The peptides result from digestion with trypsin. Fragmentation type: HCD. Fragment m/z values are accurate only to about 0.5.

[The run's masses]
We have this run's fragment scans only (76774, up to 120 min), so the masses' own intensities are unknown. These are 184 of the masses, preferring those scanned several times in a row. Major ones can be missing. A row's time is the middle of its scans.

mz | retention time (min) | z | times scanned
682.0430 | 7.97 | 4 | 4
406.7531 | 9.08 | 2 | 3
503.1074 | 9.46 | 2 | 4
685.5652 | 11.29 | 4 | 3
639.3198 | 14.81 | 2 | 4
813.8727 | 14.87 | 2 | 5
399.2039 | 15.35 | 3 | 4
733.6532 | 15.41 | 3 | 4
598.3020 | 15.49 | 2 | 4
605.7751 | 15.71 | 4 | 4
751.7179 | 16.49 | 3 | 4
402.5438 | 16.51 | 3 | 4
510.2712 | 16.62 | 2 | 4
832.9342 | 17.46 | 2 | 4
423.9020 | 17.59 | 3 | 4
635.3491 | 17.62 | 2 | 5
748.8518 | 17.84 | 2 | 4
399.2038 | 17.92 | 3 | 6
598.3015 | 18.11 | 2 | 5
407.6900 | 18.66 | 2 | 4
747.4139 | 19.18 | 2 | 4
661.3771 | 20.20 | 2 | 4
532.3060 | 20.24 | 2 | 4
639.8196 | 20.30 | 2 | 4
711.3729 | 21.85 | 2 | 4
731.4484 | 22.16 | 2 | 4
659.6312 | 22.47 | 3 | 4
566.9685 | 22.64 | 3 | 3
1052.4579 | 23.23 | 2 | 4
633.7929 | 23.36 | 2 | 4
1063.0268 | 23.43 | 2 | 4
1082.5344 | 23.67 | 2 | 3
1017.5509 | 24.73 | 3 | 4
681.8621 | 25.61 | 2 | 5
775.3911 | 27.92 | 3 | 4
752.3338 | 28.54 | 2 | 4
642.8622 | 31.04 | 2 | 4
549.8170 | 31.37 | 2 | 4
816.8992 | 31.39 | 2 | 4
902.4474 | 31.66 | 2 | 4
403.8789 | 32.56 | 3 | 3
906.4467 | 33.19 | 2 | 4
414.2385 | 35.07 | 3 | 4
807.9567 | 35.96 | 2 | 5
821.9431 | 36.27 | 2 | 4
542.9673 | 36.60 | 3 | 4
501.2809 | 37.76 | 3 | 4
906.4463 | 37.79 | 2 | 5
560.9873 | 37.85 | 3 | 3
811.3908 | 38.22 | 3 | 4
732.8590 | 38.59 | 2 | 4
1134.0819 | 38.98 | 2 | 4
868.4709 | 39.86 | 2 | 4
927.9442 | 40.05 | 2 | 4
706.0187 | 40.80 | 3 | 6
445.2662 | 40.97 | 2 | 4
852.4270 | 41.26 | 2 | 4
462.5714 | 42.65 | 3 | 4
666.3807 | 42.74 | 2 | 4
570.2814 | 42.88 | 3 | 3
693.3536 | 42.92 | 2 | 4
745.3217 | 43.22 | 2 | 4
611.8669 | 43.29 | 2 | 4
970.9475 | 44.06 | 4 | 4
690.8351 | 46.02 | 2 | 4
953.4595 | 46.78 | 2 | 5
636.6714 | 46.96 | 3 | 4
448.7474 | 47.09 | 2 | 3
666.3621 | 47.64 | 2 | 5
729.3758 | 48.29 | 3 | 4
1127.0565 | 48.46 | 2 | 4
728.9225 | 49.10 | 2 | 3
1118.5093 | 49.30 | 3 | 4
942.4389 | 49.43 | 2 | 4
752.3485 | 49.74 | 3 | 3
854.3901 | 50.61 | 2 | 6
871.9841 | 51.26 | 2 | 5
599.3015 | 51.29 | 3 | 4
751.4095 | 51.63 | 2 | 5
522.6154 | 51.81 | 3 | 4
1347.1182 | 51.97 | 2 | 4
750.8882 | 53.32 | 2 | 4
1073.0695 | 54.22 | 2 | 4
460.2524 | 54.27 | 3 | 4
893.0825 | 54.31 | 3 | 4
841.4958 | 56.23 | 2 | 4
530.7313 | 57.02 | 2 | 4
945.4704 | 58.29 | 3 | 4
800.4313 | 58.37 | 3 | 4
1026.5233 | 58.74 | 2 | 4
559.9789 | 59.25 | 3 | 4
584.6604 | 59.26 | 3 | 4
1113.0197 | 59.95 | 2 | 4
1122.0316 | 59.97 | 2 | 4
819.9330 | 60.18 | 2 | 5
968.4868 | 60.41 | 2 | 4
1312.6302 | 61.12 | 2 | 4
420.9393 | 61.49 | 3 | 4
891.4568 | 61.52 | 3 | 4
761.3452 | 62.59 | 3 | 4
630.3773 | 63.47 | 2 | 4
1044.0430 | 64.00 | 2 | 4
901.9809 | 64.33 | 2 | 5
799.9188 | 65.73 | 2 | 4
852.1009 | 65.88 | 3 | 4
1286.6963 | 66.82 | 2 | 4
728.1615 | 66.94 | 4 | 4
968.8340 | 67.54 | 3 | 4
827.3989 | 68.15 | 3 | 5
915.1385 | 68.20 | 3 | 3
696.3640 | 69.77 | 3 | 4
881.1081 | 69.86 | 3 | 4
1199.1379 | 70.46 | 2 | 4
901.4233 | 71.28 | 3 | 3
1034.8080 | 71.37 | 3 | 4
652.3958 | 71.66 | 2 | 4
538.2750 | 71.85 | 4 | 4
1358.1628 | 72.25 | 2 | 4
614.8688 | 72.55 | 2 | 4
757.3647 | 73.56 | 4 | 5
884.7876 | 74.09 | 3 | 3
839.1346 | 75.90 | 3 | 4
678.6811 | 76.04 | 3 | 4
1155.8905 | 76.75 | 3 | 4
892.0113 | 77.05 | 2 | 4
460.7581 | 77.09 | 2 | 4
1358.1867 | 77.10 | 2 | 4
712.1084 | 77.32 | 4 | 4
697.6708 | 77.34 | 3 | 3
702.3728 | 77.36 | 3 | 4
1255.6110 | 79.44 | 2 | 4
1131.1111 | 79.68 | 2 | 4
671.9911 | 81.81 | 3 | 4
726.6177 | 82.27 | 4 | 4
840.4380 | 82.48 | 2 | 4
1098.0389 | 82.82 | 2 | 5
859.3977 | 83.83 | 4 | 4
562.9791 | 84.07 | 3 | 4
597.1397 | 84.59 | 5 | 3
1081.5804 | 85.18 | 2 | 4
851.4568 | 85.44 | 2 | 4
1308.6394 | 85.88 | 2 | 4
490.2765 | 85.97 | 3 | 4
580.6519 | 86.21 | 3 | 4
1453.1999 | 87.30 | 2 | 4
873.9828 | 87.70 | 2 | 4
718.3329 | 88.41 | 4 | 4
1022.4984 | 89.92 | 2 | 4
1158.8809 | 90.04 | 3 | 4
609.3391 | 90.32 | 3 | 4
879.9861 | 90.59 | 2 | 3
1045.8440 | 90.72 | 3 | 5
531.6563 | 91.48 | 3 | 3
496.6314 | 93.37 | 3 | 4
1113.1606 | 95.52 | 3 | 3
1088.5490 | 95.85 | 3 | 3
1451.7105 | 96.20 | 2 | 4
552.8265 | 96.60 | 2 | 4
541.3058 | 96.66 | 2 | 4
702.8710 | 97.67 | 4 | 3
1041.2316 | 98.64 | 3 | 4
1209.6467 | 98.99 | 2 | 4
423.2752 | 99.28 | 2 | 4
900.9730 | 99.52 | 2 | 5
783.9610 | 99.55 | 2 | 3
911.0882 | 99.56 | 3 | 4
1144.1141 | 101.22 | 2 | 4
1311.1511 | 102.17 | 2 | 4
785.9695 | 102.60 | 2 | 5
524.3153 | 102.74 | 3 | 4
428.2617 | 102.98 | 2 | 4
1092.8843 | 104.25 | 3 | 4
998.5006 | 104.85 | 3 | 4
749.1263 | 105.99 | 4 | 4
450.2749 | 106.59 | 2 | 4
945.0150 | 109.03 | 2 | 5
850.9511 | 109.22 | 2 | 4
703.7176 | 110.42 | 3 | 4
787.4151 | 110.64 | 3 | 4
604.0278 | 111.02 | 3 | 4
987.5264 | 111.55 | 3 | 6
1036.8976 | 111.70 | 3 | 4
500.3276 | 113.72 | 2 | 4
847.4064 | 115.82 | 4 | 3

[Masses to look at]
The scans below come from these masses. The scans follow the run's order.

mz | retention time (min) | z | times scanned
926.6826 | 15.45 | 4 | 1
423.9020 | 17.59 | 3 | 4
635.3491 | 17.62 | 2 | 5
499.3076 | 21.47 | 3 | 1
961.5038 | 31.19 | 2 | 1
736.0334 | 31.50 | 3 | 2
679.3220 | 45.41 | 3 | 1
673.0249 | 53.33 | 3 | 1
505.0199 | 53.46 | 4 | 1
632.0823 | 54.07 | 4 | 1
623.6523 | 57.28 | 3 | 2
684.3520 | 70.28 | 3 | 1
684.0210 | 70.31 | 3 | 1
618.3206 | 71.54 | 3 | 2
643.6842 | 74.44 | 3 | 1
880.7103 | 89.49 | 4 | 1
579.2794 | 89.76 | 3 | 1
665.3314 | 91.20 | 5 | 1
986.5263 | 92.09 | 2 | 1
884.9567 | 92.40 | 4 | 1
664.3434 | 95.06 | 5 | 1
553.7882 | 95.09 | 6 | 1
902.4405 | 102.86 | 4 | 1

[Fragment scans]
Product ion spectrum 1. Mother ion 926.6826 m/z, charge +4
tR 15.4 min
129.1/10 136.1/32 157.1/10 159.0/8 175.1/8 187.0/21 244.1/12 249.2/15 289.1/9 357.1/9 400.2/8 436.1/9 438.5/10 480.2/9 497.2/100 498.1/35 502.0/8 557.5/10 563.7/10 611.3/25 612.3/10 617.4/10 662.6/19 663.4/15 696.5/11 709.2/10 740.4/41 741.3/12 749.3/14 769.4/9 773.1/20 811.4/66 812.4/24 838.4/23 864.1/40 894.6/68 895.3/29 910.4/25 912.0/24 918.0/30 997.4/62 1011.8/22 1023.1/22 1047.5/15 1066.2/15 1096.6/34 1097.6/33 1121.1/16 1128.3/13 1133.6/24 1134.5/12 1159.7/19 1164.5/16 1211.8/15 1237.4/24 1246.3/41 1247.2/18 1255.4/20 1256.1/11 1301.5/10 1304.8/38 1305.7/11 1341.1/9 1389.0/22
What it could be:
- SVVAKPNSSHSSDSNNSSNSSSSSSSVVSVAENPPQR (99%)
Fragment annotation:
y1-H2O: 157.1
a2: 159.0
y1: 175.1
b2: 187.0
y4++: 249.2
b4: 357.1
y3: 400.2
y4-NH3: 480.2
y4: 497.2
y4 iso1: 498.1
y5: 611.3
y5 iso1: 612.3
b7: 696.5
y6: 740.4
y6 iso1: 741.3
b15++: 749.3
y7: 811.4
y7 iso1: 812.4
y8: 910.4
y9: 997.4
y21++: 1047.5
y10: 1096.6
b12-NH3: 1164.5
b25++: 1211.8
b26-H2O++: 1246.3
b26++: 1255.4
b27++: 1304.8

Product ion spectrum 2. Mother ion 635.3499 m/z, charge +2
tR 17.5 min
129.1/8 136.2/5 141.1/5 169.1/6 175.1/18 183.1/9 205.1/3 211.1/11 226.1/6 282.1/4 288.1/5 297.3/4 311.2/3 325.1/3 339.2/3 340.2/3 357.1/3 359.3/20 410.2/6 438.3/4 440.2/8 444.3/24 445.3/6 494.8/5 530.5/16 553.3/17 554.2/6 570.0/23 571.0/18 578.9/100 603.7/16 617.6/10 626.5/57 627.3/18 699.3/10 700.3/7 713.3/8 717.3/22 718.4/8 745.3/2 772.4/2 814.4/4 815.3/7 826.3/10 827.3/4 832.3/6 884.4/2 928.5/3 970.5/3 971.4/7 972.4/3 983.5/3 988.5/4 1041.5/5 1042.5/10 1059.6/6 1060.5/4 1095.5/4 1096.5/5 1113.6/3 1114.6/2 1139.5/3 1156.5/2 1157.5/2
What it could be:
- IPAGVDTGDRIR (99%)
Fragment annotation:
y1: 175.1
a2: 183.1
b2: 211.1
b3: 282.1
y2: 288.1
a4: 311.2
b4: 339.2
y6++: 359.3
a5: 410.2
b5: 438.3
y3: 444.3
y3 iso1: 445.3
y9++: 494.8
y10++: 530.5
b6: 553.3
b6 iso1: 554.2
y11-H2O++: 570.0
y11++: 578.9
precursor-H2O++: 626.5
y6-H2O: 699.3
y6: 717.3
y6 iso1: 718.4
y7-H2O: 814.4
y7-NH3: 815.3
b9: 826.3
b9 iso1: 827.3
y7: 832.3
y9-H2O: 970.5
y9-NH3: 971.4
y9-NH3 iso1: 972.4
y9: 988.5
y10-H2O: 1041.5
y10-NH3: 1042.5
y10: 1059.6
y10 iso1: 1060.5
b11: 1095.5
y11-NH3: 1139.5
y11: 1156.5

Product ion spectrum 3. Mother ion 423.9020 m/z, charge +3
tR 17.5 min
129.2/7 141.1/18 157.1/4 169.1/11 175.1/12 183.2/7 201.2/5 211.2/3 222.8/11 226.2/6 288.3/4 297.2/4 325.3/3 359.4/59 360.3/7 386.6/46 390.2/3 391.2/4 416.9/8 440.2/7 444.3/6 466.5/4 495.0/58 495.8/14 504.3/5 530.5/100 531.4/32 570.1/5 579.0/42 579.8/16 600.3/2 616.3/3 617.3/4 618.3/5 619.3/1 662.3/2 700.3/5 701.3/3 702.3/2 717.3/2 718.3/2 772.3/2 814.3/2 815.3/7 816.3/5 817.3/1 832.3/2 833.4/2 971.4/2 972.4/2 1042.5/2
The same neutral mass as scan 2, in a different charge state and at about the same time. The peaks in common include that scan's y2, y3, y6, y6++, y7, y9++, y10++ and y11++.
What it could be:
- IPAGVDTGDRIR (99%)
Fragment annotation:
y1-H2O: 157.1
y1: 175.1
a2: 183.2
b2: 211.2
y3++: 222.8
y2: 288.3
y6++: 359.4
y11+++: 386.6
y7++: 416.9
y3: 444.3
y8++: 466.5
y9++: 495.0
y10++: 530.5
y11++: 579.0
y5: 616.3
y6-NH3: 700.3
y6: 717.3
y7: 832.3

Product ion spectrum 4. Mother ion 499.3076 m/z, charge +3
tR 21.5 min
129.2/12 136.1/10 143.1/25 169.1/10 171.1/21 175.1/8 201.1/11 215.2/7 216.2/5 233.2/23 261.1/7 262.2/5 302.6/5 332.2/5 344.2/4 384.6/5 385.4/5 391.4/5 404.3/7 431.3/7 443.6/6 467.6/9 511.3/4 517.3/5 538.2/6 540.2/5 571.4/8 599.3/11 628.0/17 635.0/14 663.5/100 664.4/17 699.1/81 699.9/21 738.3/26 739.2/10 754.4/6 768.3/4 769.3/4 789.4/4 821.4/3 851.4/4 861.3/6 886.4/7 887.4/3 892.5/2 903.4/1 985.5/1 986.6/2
What it could be:
- VAALRVPGGASLTRK (99%)
Fragment annotation:
y1-H2O: 129.2
a2: 143.1
b2: 171.1
y3: 404.3
b5: 511.3
y4: 517.3
y11++: 571.4
y12++: 628.0
y13++: 663.5
y14++: 699.1
y8: 789.4
b9: 821.4
y9: 886.4
y9 iso1: 887.4
b10: 892.5
y10: 985.5

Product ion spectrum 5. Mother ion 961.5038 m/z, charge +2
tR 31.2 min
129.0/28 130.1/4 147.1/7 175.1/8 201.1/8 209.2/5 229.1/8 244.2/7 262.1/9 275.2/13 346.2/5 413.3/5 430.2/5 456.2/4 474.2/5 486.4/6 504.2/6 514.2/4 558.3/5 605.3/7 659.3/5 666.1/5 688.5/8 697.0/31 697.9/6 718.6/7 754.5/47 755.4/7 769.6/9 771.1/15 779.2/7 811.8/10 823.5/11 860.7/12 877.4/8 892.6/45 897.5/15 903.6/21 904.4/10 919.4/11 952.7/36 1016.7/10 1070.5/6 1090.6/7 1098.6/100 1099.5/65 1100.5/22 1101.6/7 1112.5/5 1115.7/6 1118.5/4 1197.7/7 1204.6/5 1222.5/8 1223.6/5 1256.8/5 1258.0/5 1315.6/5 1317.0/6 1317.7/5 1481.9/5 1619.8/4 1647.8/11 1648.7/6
What it could be:
- DLAN[+0.9840]DGYRAIQVTTGAKK (90%)
Fragment annotation:
y1-H2O: 129.0
y1: 147.1
a2: 201.1
b2: 229.1
y2: 275.2
y3: 346.2
y5-H2O: 486.4
y5: 504.2
y6: 605.3
y13++: 697.0
y14++: 754.5
y15++: 811.8
precursor-H2O++: 952.7
y10: 1016.7
b10: 1090.6
a16: 1619.8
b16: 1647.8
b16 iso1: 1648.7

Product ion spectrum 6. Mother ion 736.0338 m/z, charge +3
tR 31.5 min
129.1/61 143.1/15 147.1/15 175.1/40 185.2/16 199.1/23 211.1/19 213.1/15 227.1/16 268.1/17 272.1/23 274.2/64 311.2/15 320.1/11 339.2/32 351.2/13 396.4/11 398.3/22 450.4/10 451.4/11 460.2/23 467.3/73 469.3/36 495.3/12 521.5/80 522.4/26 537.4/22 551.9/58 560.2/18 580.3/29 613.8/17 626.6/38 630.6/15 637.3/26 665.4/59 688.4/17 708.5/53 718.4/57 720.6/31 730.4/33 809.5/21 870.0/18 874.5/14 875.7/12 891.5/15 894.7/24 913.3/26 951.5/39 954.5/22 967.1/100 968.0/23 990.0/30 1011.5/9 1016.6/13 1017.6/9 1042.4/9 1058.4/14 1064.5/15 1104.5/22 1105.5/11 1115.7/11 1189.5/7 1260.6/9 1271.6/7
What it could be:
- ARAGGASSFLADRVEEEGEVR (90%)
Fragment annotation:
y1: 175.1
b2-NH3: 211.1
y2: 274.2
y4: 460.2
b11++: 495.3
y9++: 551.9
y6: 718.4
precursor-H2O+++: 730.4
b16++ or y14-H2O++: 809.5
y18++: 954.5
b19++: 967.1
y19++: 990.0
b20++: 1016.6
b12: 1104.5
b12 iso1: 1105.5
b13: 1260.6
y11-NH3: 1271.6

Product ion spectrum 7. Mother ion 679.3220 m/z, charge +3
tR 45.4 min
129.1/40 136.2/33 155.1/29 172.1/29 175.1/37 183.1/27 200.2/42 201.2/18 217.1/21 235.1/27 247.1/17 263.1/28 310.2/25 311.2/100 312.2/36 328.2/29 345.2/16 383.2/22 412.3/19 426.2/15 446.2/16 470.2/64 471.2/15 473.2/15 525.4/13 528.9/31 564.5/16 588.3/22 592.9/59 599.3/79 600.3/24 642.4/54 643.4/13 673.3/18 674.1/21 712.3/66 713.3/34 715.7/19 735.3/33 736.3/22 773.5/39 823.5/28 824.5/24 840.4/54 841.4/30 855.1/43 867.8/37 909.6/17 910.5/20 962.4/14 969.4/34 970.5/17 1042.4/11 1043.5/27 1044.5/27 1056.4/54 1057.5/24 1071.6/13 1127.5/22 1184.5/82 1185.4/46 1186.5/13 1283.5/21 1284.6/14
What it could be:
- QAQYN[+0.9840]FVGASEQLESAHR (90%)
Fragment annotation:
immonium Y: 136.2
a2: 172.1
y1: 175.1
b2-NH3: 183.1
b2: 200.2
b3-H2O: 310.2
b3: 328.2
y3: 383.2
y4: 470.2
y4 iso1: 471.2
b4-H2O: 473.2
b10-H2O++: 525.4
y9++: 528.9
y10++: 564.5
b5-H2O: 588.3
y11++: 592.9
y5: 599.3
y5 iso1: 600.3
y12++: 642.4
precursor-H2O+++: 673.3
y6: 712.3
y6 iso1: 713.3
y13++: 715.7
b6-H2O: 735.3
y14++: 773.5
y7: 840.4
y7 iso1: 841.4
y15++: 855.1
b9-H2O: 962.4
y8: 969.4
y8 iso1: 970.5
y9: 1056.4
y9 iso1: 1057.5
y10: 1127.5
y11: 1184.5
y11 iso1: 1185.4
y12: 1283.5
y12 iso1: 1284.6

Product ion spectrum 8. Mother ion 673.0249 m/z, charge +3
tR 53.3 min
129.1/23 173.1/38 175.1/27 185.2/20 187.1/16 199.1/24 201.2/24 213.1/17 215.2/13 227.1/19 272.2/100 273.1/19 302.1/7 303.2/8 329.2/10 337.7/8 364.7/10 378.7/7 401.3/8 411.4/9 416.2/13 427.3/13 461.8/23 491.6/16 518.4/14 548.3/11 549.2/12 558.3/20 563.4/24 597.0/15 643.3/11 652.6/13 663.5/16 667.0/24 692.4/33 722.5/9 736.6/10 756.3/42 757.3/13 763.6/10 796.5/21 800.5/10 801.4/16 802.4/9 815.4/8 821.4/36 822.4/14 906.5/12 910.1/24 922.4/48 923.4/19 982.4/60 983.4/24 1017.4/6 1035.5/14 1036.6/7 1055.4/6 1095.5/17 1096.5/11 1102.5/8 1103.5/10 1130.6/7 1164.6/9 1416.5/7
What it could be:
- VEERELPELTEEFIKR (99%)
Fragment annotation:
y1: 175.1
y2: 303.2
b6++: 378.7
y6++: 411.4
y3: 416.2
b7++: 427.3
y7++: 461.8
b8++: 491.6
y8++: 518.4
b9++: 548.3
y4: 563.4
y14+++: 597.0
b5: 643.3
b11++: 663.5
precursor-H2O+++: 667.0
y5: 692.4
b6: 756.3
b6 iso1: 757.3
b13++: 801.4
y6: 821.4
y6 iso1: 822.4
y7: 922.4
y7 iso1: 923.4
b8: 982.4
b8 iso1: 983.4
y8-H2O: 1017.4
y8: 1035.5
y8 iso1: 1036.6
b9: 1095.5
b9 iso1: 1096.5
y9: 1164.6

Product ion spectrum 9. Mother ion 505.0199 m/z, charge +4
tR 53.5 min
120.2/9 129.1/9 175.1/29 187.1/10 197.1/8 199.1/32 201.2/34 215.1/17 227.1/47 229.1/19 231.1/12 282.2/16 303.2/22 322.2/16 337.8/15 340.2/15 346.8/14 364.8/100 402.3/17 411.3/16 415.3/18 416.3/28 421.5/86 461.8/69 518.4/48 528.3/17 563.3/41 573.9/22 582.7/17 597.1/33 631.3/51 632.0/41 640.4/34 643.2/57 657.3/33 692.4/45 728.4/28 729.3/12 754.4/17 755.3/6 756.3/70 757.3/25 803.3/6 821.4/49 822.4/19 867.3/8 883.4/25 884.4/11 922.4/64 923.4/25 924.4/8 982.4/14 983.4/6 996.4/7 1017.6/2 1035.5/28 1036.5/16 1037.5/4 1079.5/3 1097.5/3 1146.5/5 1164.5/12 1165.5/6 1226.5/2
The same neutral mass as scan 8, in a different charge state and at about the same time. The peaks in common include scan 8's y6, y6++, y7, y7++, y8, y8++, y9 and y14+++.
What it could be:
- VEERELPELTEEFIKR (99%)
Fragment annotation:
y1: 175.1
a2: 201.2
b2: 229.1
y4++: 282.2
y2: 303.2
b5++: 322.2
y5++: 346.8
y6++: 411.3
y3: 416.3
y10+++: 421.5
y7++: 461.8
y8++: 518.4
y4: 563.3
y9-H2O++: 573.9
y9++: 582.7
y14+++: 597.1
y10++: 631.3
y15+++: 640.4
b5: 643.2
y5: 692.4
b6: 756.3
b6 iso1: 757.3
y6-H2O: 803.3
y6: 821.4
y6 iso1: 822.4
y7: 922.4
y7 iso1: 923.4
b8: 982.4
b8 iso1: 983.4
y8-H2O: 1017.6
y8: 1035.5
y8 iso1: 1036.5
y9-H2O: 1146.5
y9: 1164.5
y9 iso1: 1165.5

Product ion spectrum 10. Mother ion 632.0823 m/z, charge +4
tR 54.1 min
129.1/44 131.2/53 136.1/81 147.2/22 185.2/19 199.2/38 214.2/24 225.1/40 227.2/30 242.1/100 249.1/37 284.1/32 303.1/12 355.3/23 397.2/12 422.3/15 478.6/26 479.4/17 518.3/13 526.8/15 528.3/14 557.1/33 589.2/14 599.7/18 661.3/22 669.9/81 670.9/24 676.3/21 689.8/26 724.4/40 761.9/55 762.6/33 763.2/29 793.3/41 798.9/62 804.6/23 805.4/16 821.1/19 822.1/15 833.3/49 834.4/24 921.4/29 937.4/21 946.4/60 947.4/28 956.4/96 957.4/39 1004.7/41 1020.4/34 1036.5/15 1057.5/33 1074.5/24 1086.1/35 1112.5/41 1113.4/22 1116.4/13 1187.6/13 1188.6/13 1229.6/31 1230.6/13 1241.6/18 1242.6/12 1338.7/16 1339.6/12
What it could be:
- IQLYVARDDLPEGVYNEQFKK (99%)
Fragment annotation:
y1-H2O: 129.1
immonium Y: 136.1
y1: 147.2
a2: 214.2
b2: 242.1
b3: 355.3
y6++: 397.2
y3: 422.3
y7++ or y12-H2O+++: 478.6
b4: 518.3
y8++: 528.3
a5: 589.2
y11++: 669.9
y18+++: 724.4
y6: 793.3
y7: 956.4
y7 iso1: 957.4
y17++: 1004.7
b9-NH3: 1057.5
b9: 1074.5
y18++: 1086.1
y9: 1112.5
y9 iso1: 1113.4
b10: 1187.6
y10: 1241.6
y10 iso1: 1242.6
y11: 1338.7
y11 iso1: 1339.6

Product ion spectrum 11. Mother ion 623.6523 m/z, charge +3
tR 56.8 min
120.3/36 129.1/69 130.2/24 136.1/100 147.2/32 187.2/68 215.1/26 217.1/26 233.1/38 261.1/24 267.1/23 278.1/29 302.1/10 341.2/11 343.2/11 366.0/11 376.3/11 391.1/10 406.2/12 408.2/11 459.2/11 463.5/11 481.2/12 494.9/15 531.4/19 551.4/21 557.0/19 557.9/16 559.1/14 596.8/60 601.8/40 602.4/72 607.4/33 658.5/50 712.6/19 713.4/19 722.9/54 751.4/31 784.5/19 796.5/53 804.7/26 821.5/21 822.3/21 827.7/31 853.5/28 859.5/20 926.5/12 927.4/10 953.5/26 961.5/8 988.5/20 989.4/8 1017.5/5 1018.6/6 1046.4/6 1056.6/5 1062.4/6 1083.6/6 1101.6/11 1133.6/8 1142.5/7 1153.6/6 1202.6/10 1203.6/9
What it could be:
- YNM[+15.9949]ELTLEEAVRGVTK (99%)
Fragment annotation:
y1-H2O: 129.1
immonium Y: 136.1
y1: 147.2
b2-NH3: 261.1
b2: 278.1
y7++: 366.0
b3-NH3: 408.2
y9++: 494.9
y14+++: 531.4
y10++: 551.4
b10-H2O++: 596.8
y11++: 601.8
y12++: 658.5
y7-NH3: 713.4
y13++: 722.9
y14++: 796.5
y8: 859.5
y9: 988.5
y9 iso1: 989.4
y10-H2O: 1083.6
y10: 1101.6
y11: 1202.6
y11 iso1: 1203.6

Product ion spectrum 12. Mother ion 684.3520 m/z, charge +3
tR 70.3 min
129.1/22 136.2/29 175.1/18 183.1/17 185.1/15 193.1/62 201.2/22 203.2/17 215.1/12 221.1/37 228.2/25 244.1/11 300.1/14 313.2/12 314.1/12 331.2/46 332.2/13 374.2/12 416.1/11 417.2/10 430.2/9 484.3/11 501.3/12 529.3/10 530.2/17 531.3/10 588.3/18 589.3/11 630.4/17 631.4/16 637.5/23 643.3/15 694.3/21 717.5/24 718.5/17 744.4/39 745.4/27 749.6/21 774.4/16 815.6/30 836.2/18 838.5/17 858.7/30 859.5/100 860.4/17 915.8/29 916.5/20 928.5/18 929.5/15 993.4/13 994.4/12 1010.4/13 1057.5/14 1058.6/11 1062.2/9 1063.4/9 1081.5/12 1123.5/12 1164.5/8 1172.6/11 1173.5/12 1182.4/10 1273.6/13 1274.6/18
What it could be:
- GYISDQLTDEAIGVVDRAK with an M+1 precursor (55%)
- GYISDQ[+0.9840]LTDEAIGVVDRAK (25%)
- something unlisted (20%)
Fragment annotation, taking the likeliest candidate:
y1-H2O: 129.1
immonium Y: 136.2
a2: 193.1
b2: 221.1
y3: 374.2
y10++: 529.3
y5: 588.3
y12++: 637.5
y13++: 694.3
y7: 744.4
y15++: 815.6
y17++: 915.8
y9: 928.5
b9: 993.4
y10: 1057.5
y10 iso1: 1058.6
y11: 1172.6
y12: 1273.6

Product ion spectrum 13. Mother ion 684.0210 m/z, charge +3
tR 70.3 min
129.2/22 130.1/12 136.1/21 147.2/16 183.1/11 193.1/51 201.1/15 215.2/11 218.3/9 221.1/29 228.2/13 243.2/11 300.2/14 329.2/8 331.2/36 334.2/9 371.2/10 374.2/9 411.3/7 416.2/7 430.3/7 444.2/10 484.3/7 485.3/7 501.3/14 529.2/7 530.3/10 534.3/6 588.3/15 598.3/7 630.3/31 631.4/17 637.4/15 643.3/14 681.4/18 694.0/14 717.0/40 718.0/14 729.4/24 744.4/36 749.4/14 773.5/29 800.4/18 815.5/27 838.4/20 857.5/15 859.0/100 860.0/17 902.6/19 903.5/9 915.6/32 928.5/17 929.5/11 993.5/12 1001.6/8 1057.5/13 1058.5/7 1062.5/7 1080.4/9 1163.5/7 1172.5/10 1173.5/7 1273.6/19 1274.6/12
What it could be:
- GYISDQLTDEAIGVVDRAK (99%)
Fragment annotation:
immonium Y: 136.1
y1: 147.2
a2: 193.1
y2-NH3: 201.1
y2: 218.3
b2: 221.1
b3: 334.2
y3: 374.2
y10++: 529.2
y5: 588.3
y12++: 637.4
y13++: 694.0
y7: 744.4
y15++: 815.5
y8: 857.5
y16++: 859.0
y17++: 915.6
y9: 928.5
y9 iso1: 929.5
b9: 993.5
y10: 1057.5
y10 iso1: 1058.5
y11: 1172.5
y11 iso1: 1173.5
y12: 1273.6
y12 iso1: 1274.6

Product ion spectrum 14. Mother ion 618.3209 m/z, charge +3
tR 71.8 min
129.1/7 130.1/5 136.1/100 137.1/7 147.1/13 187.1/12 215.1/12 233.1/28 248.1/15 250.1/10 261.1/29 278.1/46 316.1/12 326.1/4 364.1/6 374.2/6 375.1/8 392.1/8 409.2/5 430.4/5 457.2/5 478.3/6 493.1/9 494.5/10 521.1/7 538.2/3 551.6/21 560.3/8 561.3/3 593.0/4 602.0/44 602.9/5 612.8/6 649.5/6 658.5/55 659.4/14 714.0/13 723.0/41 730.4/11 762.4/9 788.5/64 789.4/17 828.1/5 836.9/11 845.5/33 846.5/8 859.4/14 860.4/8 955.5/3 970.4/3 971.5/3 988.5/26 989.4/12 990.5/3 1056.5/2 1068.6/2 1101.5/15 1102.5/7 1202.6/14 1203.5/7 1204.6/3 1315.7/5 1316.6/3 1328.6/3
Compared with scan 11, this peptide measures about 15.99 Da lighter. Recurring here: scan 11's y9, y9++, y10, y10++, y11, y11++, y12++ and y13++. Shifted by that mass, divided by the ion's charge: that scan's y14++ to 788.5.
What it could be:
- YNMELTLEEAVRGVTK (99%)
Fragment annotation:
y1-H2O: 129.1
immonium Y: 136.1
y1: 147.1
y2: 248.1
a2: 250.1
b2-NH3: 261.1
b2: 278.1
b3-NH3: 392.1
b3: 409.2
y8++: 430.4
y9++: 494.5
b4-NH3: 521.1
b4: 538.2
y10++: 551.6
y5: 560.3
y5 iso1: 561.3
y11-H2O++: 593.0
y11++: 602.0
y12-H2O++: 649.5
y12++: 658.5
y6: 659.4
y13-H2O++: 714.0
y13++: 723.0
y7: 730.4
y14++: 788.5
y15-NH3++ or y15-H2O++: 836.9
y15++: 845.5
y8: 859.4
y8 iso1: 860.4
y9-H2O: 970.4
y9-NH3: 971.5
y9: 988.5
y9 iso1: 989.4
y10: 1101.5
y10 iso1: 1102.5
y11: 1202.6
y11 iso1: 1203.5
y12: 1315.7
y12 iso1: 1316.6

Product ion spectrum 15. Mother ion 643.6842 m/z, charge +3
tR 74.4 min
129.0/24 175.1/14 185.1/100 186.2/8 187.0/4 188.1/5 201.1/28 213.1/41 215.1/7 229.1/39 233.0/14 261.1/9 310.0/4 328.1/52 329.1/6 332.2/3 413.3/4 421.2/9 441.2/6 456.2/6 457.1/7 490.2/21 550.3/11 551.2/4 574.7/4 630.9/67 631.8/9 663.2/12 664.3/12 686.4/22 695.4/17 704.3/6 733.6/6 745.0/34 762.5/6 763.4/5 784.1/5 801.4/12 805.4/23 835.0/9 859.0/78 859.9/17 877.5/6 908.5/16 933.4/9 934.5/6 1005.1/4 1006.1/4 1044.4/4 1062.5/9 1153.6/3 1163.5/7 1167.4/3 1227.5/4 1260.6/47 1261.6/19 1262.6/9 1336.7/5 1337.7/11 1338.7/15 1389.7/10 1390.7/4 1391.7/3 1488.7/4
What it could be:
- LVDIVEPTEKTVDALMR (99%)
Fragment annotation:
y1: 175.1
a2: 185.1
b2: 213.1
b3: 328.1
a4: 413.3
y11+++: 421.2
b4: 441.2
y4: 490.2
y11++: 630.9
b12++: 663.2
y12-H2O++ or y6-H2O: 686.4
y12++: 695.4
y6: 704.3
y13++: 745.0
y14++: 801.4
y7: 805.4
y15++: 859.0
y16++: 908.5
y8: 933.4
y8 iso1: 934.5
y9-H2O: 1044.4
y9: 1062.5
y10: 1163.5
y11: 1260.6
y11 iso1: 1261.6
y12: 1389.7
y12 iso1: 1390.7
y13: 1488.7

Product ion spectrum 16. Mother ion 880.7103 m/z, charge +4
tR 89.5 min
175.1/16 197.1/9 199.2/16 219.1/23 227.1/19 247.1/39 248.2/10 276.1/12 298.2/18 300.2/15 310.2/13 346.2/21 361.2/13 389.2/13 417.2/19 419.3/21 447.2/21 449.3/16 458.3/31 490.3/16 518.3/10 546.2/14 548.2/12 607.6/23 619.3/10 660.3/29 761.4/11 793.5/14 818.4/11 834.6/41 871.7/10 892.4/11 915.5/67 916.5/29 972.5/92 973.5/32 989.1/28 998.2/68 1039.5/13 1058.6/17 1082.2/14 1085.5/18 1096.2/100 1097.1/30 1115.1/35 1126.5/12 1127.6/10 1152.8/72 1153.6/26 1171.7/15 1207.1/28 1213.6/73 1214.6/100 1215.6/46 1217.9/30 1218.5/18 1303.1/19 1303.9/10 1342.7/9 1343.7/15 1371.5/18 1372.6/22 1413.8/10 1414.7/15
What it could be:
- VFIEHNDNFRLPANPETPVIMIGPGTGIAPFR (99%)
Fragment annotation:
y1: 175.1
a2: 219.1
b2: 247.1
y3: 419.3
y9++: 458.3
y4: 490.3
y6: 660.3
y7: 761.4
y8: 818.4
b14++: 834.6
y9: 915.5
y9 iso1: 916.5
y10: 972.5
y10 iso1: 973.5
b17-H2O++: 989.1
b17++: 998.2
y11: 1085.5
b19++: 1096.2
b20++: 1152.8
b21++: 1217.9
b23++: 1303.1
b24-H2O++: 1342.7

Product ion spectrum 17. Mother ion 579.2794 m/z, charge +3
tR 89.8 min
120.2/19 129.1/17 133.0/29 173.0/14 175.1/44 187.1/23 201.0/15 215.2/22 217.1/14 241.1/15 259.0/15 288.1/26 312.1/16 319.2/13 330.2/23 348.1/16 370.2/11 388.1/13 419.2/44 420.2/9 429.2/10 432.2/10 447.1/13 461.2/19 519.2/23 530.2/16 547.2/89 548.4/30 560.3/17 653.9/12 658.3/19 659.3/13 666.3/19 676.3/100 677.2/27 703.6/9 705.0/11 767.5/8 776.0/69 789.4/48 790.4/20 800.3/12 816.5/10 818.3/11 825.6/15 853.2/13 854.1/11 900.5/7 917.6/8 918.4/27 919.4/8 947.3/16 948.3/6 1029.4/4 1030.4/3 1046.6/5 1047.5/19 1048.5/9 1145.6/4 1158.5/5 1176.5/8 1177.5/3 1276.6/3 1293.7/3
What it could be:
- LSEMVEEELEQMIR (99%)
Fragment annotation:
a2: 173.0
y1: 175.1
b2: 201.0
y2: 288.1
b3-H2O: 312.1
b3: 330.2
y3: 419.2
y3 iso1: 420.2
b4: 461.2
y4: 547.2
y4 iso1: 548.4
b5: 560.3
y5-H2O: 658.3
y5: 676.3
y5 iso1: 677.2
y6: 789.4
y6 iso1: 790.4
b7-H2O: 800.3
b7: 818.3
y7-H2O: 900.5
y7: 918.4
y7 iso1: 919.4
b8: 947.3
b8 iso1: 948.3
y8-H2O: 1029.4
y8: 1047.5
y8 iso1: 1048.5
y9-H2O: 1158.5
y9: 1176.5
y9 iso1: 1177.5

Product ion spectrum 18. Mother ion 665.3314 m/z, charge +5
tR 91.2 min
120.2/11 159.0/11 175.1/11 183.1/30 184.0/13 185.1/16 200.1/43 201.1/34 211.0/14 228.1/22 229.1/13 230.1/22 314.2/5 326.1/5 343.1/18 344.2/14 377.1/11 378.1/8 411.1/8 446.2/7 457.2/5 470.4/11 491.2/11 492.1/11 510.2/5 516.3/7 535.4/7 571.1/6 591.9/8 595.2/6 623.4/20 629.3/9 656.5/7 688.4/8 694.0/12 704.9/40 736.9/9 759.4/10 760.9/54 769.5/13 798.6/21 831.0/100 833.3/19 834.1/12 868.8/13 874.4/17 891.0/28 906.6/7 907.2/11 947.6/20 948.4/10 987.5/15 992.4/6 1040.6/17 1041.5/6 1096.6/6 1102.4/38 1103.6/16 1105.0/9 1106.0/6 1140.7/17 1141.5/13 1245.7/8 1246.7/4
What it could be:
- NDFDLDLPIAEWLDKEPELHEETLRER (99%)
Fragment annotation:
immonium F: 120.2
immonium W: 159.0
y1: 175.1
b2: 230.1
b3: 377.1
b4: 492.1
y8++: 535.4
y9++: 591.9
y11++: 704.9
y18+++: 760.9
y12++: 769.5
y19+++: 798.6
y20+++: 831.0
b7: 833.3
b7 iso1: 834.1
y21+++: 868.8
y14++: 891.0
y15++: 947.6
y16++: 1040.6
y17++: 1105.0
y18++: 1140.7
y20++: 1245.7

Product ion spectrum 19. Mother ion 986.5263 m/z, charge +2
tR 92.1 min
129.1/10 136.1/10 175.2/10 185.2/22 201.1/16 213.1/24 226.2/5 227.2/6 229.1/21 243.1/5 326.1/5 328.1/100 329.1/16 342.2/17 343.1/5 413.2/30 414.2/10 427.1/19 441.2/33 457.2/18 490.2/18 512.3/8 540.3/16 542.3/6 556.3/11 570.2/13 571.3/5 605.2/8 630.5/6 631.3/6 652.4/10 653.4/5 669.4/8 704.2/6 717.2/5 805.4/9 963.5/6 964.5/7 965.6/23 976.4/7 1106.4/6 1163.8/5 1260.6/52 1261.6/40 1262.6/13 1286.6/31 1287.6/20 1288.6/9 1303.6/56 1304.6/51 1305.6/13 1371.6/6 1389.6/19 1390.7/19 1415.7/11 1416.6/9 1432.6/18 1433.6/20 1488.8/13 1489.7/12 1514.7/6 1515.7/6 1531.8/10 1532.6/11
Against scan 15, this peptide measures about 43.01 Da heavier. The peaks in common include that scan's b2, b3, b4, y1, y4, y6 and y7. Shifted by that mass, divided by the ion's charge: that scan's y8 to 976.4, y11 to 1303.6, y11++ to 652.4, y12 to 1432.6, y13 to 1531.8.
What it could be:
- LVDIVEPTEK[+43.0058]TVDALMR (90%)
Fragment annotation:
y1: 175.2
a2: 185.2
b2: 213.1
b3: 328.1
a4: 413.2
b4: 441.2
y4: 490.2
a5: 512.3
b5: 540.3
y5: 605.2
y11++: 652.4
b6: 669.4
y6: 704.2
y7: 805.4
y8: 976.4
y11: 1303.6
y11 iso1: 1304.6
y12-NH3: 1415.7
y12-NH3 iso1: 1416.6
y12: 1432.6
y12 iso1: 1433.6
y13-NH3: 1514.7
y13-NH3 iso1: 1515.7
y13: 1531.8
y13 iso1: 1532.6

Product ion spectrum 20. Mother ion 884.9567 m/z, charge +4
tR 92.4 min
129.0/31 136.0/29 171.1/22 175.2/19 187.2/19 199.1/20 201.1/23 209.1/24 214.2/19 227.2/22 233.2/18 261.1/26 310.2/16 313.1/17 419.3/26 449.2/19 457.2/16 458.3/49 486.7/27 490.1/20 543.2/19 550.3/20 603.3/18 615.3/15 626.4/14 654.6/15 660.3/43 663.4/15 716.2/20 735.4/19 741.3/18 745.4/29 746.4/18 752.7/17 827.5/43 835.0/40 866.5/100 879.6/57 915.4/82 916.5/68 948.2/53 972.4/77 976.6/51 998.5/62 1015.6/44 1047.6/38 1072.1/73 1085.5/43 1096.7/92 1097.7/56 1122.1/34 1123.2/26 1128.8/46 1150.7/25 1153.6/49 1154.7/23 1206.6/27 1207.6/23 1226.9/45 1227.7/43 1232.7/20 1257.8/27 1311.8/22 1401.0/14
Compared with scan 16, the neutral mass is about 16.99 Da heavier. Shared peaks include scan 16's y1, y3, y4, y6, y9, y9++, y10 and y11. Shifted by that mass, divided by the ion's charge: scan 16's b23++ to 1311.8.
What it could be:
- VFIEHN[+0.9840]DNFRLPANPETPVIM[+15.9949]IGPGTGIAPFR (50%)
- VFIEHNDNFRLPAN[+0.9840]PETPVIM[+15.9949]IGPGTGIAPFR (25%)
- VFIEHNDN[+0.9840]FRLPANPETPVIM[+15.9949]IGPGTGIAPFR (15%)
Same sequence; the site is what is uncertain.
Fragment annotation, taking the likeliest candidate:
y1: 175.2
y3: 419.3
y9++: 458.3
y10++: 486.7
y4: 490.1
y11++: 543.2
y5: 603.3
b5: 626.4
y6: 660.3
b6: 741.3
b14++: 835.0
y9: 915.4
b16++: 948.2
y10: 972.4
b17++: 998.5
y11: 1085.5
b19++: 1096.7
b21++: 1226.9
y12: 1232.7
b23++: 1311.8

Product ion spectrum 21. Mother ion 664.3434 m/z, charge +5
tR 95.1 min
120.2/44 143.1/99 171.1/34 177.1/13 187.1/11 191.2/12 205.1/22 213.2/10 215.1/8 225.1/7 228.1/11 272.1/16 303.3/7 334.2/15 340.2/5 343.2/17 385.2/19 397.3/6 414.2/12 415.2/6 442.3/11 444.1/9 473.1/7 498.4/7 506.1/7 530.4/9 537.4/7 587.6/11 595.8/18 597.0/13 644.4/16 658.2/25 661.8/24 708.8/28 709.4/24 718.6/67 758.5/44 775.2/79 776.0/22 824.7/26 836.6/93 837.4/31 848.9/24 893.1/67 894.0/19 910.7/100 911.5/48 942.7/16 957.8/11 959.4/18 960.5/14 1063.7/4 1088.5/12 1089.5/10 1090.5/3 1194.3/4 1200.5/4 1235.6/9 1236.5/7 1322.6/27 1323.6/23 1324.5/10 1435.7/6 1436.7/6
What it could be:
- FGELDYAHMKELVLGVVSHNFRPEFINR (99%)
Fragment annotation:
immonium F: 120.2
a2: 177.1
b2-H2O: 187.1
b2: 205.1
y2-NH3: 272.1
b3: 334.2
y3-NH3: 385.2
y15+++ or b16-H2O+++: 595.8
b11++: 661.8
y11++ or b12-H2O++: 708.8
y6: 775.2
y6 iso1: 776.0
y14++: 836.6
y15++: 893.1
y16++ or b17-H2O++: 942.7
y24+++: 957.8
b21++: 1194.3
y24++: 1436.7

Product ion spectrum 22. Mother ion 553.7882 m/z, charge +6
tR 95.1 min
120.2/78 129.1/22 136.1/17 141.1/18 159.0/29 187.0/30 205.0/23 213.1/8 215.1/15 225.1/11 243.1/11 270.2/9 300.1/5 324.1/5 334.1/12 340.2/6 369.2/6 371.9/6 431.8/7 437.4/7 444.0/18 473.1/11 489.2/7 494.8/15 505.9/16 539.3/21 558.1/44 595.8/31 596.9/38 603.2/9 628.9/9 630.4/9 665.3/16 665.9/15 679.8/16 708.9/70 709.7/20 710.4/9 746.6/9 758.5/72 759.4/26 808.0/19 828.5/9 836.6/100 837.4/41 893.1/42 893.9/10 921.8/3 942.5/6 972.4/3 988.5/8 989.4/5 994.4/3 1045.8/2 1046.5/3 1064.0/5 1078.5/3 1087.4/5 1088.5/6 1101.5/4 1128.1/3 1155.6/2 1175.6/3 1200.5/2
The same neutral mass as scan 21, in a different charge state and at about the same time. Recurring here: that scan's b2, b3, y14++ and y15++.
What it could be:
- FGELDYAHMKELVLGVVSHNFRPEFINR (99%)
Fragment annotation:
immonium F: 120.2
immonium Y: 136.1
b2-H2O: 187.0
b2: 205.0
b3: 334.1
y14+++: 558.1
y15+++: 595.8
b10++ or y9++: 596.9
y16+++ or b17-H2O+++: 628.9
y10++: 665.3
y12++ or y6-NH3: 758.5
y13++: 808.0
y14++: 836.6
y15++: 893.1
b9-H2O: 1046.5
y8: 1078.5

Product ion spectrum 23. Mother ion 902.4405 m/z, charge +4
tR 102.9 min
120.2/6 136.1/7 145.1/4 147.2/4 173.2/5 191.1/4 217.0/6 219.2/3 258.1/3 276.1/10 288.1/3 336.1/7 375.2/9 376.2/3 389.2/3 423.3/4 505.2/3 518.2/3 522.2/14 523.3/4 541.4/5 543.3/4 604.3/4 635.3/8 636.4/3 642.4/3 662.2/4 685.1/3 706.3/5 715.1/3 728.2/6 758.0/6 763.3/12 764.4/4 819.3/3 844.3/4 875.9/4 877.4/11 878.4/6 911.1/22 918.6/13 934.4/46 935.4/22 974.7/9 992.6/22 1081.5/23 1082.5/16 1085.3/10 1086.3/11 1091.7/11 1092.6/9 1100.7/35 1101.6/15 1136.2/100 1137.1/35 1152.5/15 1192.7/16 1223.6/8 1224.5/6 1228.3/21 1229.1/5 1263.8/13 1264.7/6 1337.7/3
What it could be:
- VVHSYEELEENYTRAYSEALAAFGNGALFVEK (99%)
Fragment annotation:
immonium Y: 136.1
y1: 147.2
y2-H2O: 258.1
y2: 276.1
b3: 336.1
y3: 375.2
y3 iso1: 376.2
b4: 423.3
y4-NH3: 505.2
y4: 522.2
y4 iso1: 523.3
y10++: 541.4
y5: 635.3
y5 iso1: 636.4
y6: 706.3
y7: 763.3
y7 iso1: 764.4
b7: 844.3
y8: 877.4
y8 iso1: 878.4
b15++ or b24+++: 911.1
y9: 934.4
y9 iso1: 935.4
b16++: 992.6
y10: 1081.5
y10 iso1: 1082.5
b9: 1086.3
b18++: 1100.7
b19++: 1136.2
y11: 1152.5
b20++: 1192.7
y12: 1223.6
y12 iso1: 1224.5
b21++: 1228.3
b22++: 1263.8

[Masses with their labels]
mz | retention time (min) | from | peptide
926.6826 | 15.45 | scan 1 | SVVAKPNSSHSSDSNNSSNSSSSSSSVVSVAENPPQR
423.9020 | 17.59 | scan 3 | IPAGVDTGDRIR
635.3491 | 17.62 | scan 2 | IPAGVDTGDRIR
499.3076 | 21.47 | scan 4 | VAALRVPGGASLTRK
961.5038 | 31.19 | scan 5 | DLAN[+0.9840]DGYRAIQVTTGAKK
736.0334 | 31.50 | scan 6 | ARAGGASSFLADRVEEEGEVR
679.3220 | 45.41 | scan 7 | QAQYN[+0.9840]FVGASEQLESAHR
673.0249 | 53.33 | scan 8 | VEERELPELTEEFIKR
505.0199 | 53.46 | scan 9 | VEERELPELTEEFIKR
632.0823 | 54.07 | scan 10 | IQLYVARDDLPEGVYNEQFKK
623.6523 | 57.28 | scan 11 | YNM[+15.9949]ELTLEEAVRGVTK
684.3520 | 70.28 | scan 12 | GYISDQLTDEAIGVVDRAK with an M+1 precursor (modification uncertain)
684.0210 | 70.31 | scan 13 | GYISDQLTDEAIGVVDRAK
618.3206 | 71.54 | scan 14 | YNMELTLEEAVRGVTK
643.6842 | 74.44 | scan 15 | LVDIVEPTEKTVDALMR
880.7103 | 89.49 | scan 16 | VFIEHNDNFRLPANPETPVIMIGPGTGIAPFR
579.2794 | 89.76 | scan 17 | LSEMVEEELEQMIR
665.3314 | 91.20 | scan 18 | NDFDLDLPIAEWLDKEPELHEETLRER
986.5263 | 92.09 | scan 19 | LVDIVEPTEK[+43.0058]TVDALMR
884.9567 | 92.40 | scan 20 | VFIEHN[+0.9840]DNFRLPANPETPVIM[+15.9949]IGPGTGIAPFR (site uncertain)
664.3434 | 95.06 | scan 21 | FGELDYAHMKELVLGVVSHNFRPEFINR
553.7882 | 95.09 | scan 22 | FGELDYAHMKELVLGVVSHNFRPEFINR
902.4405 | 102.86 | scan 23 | VVHSYEELEENYTRAYSEALAAFGNGALFVEK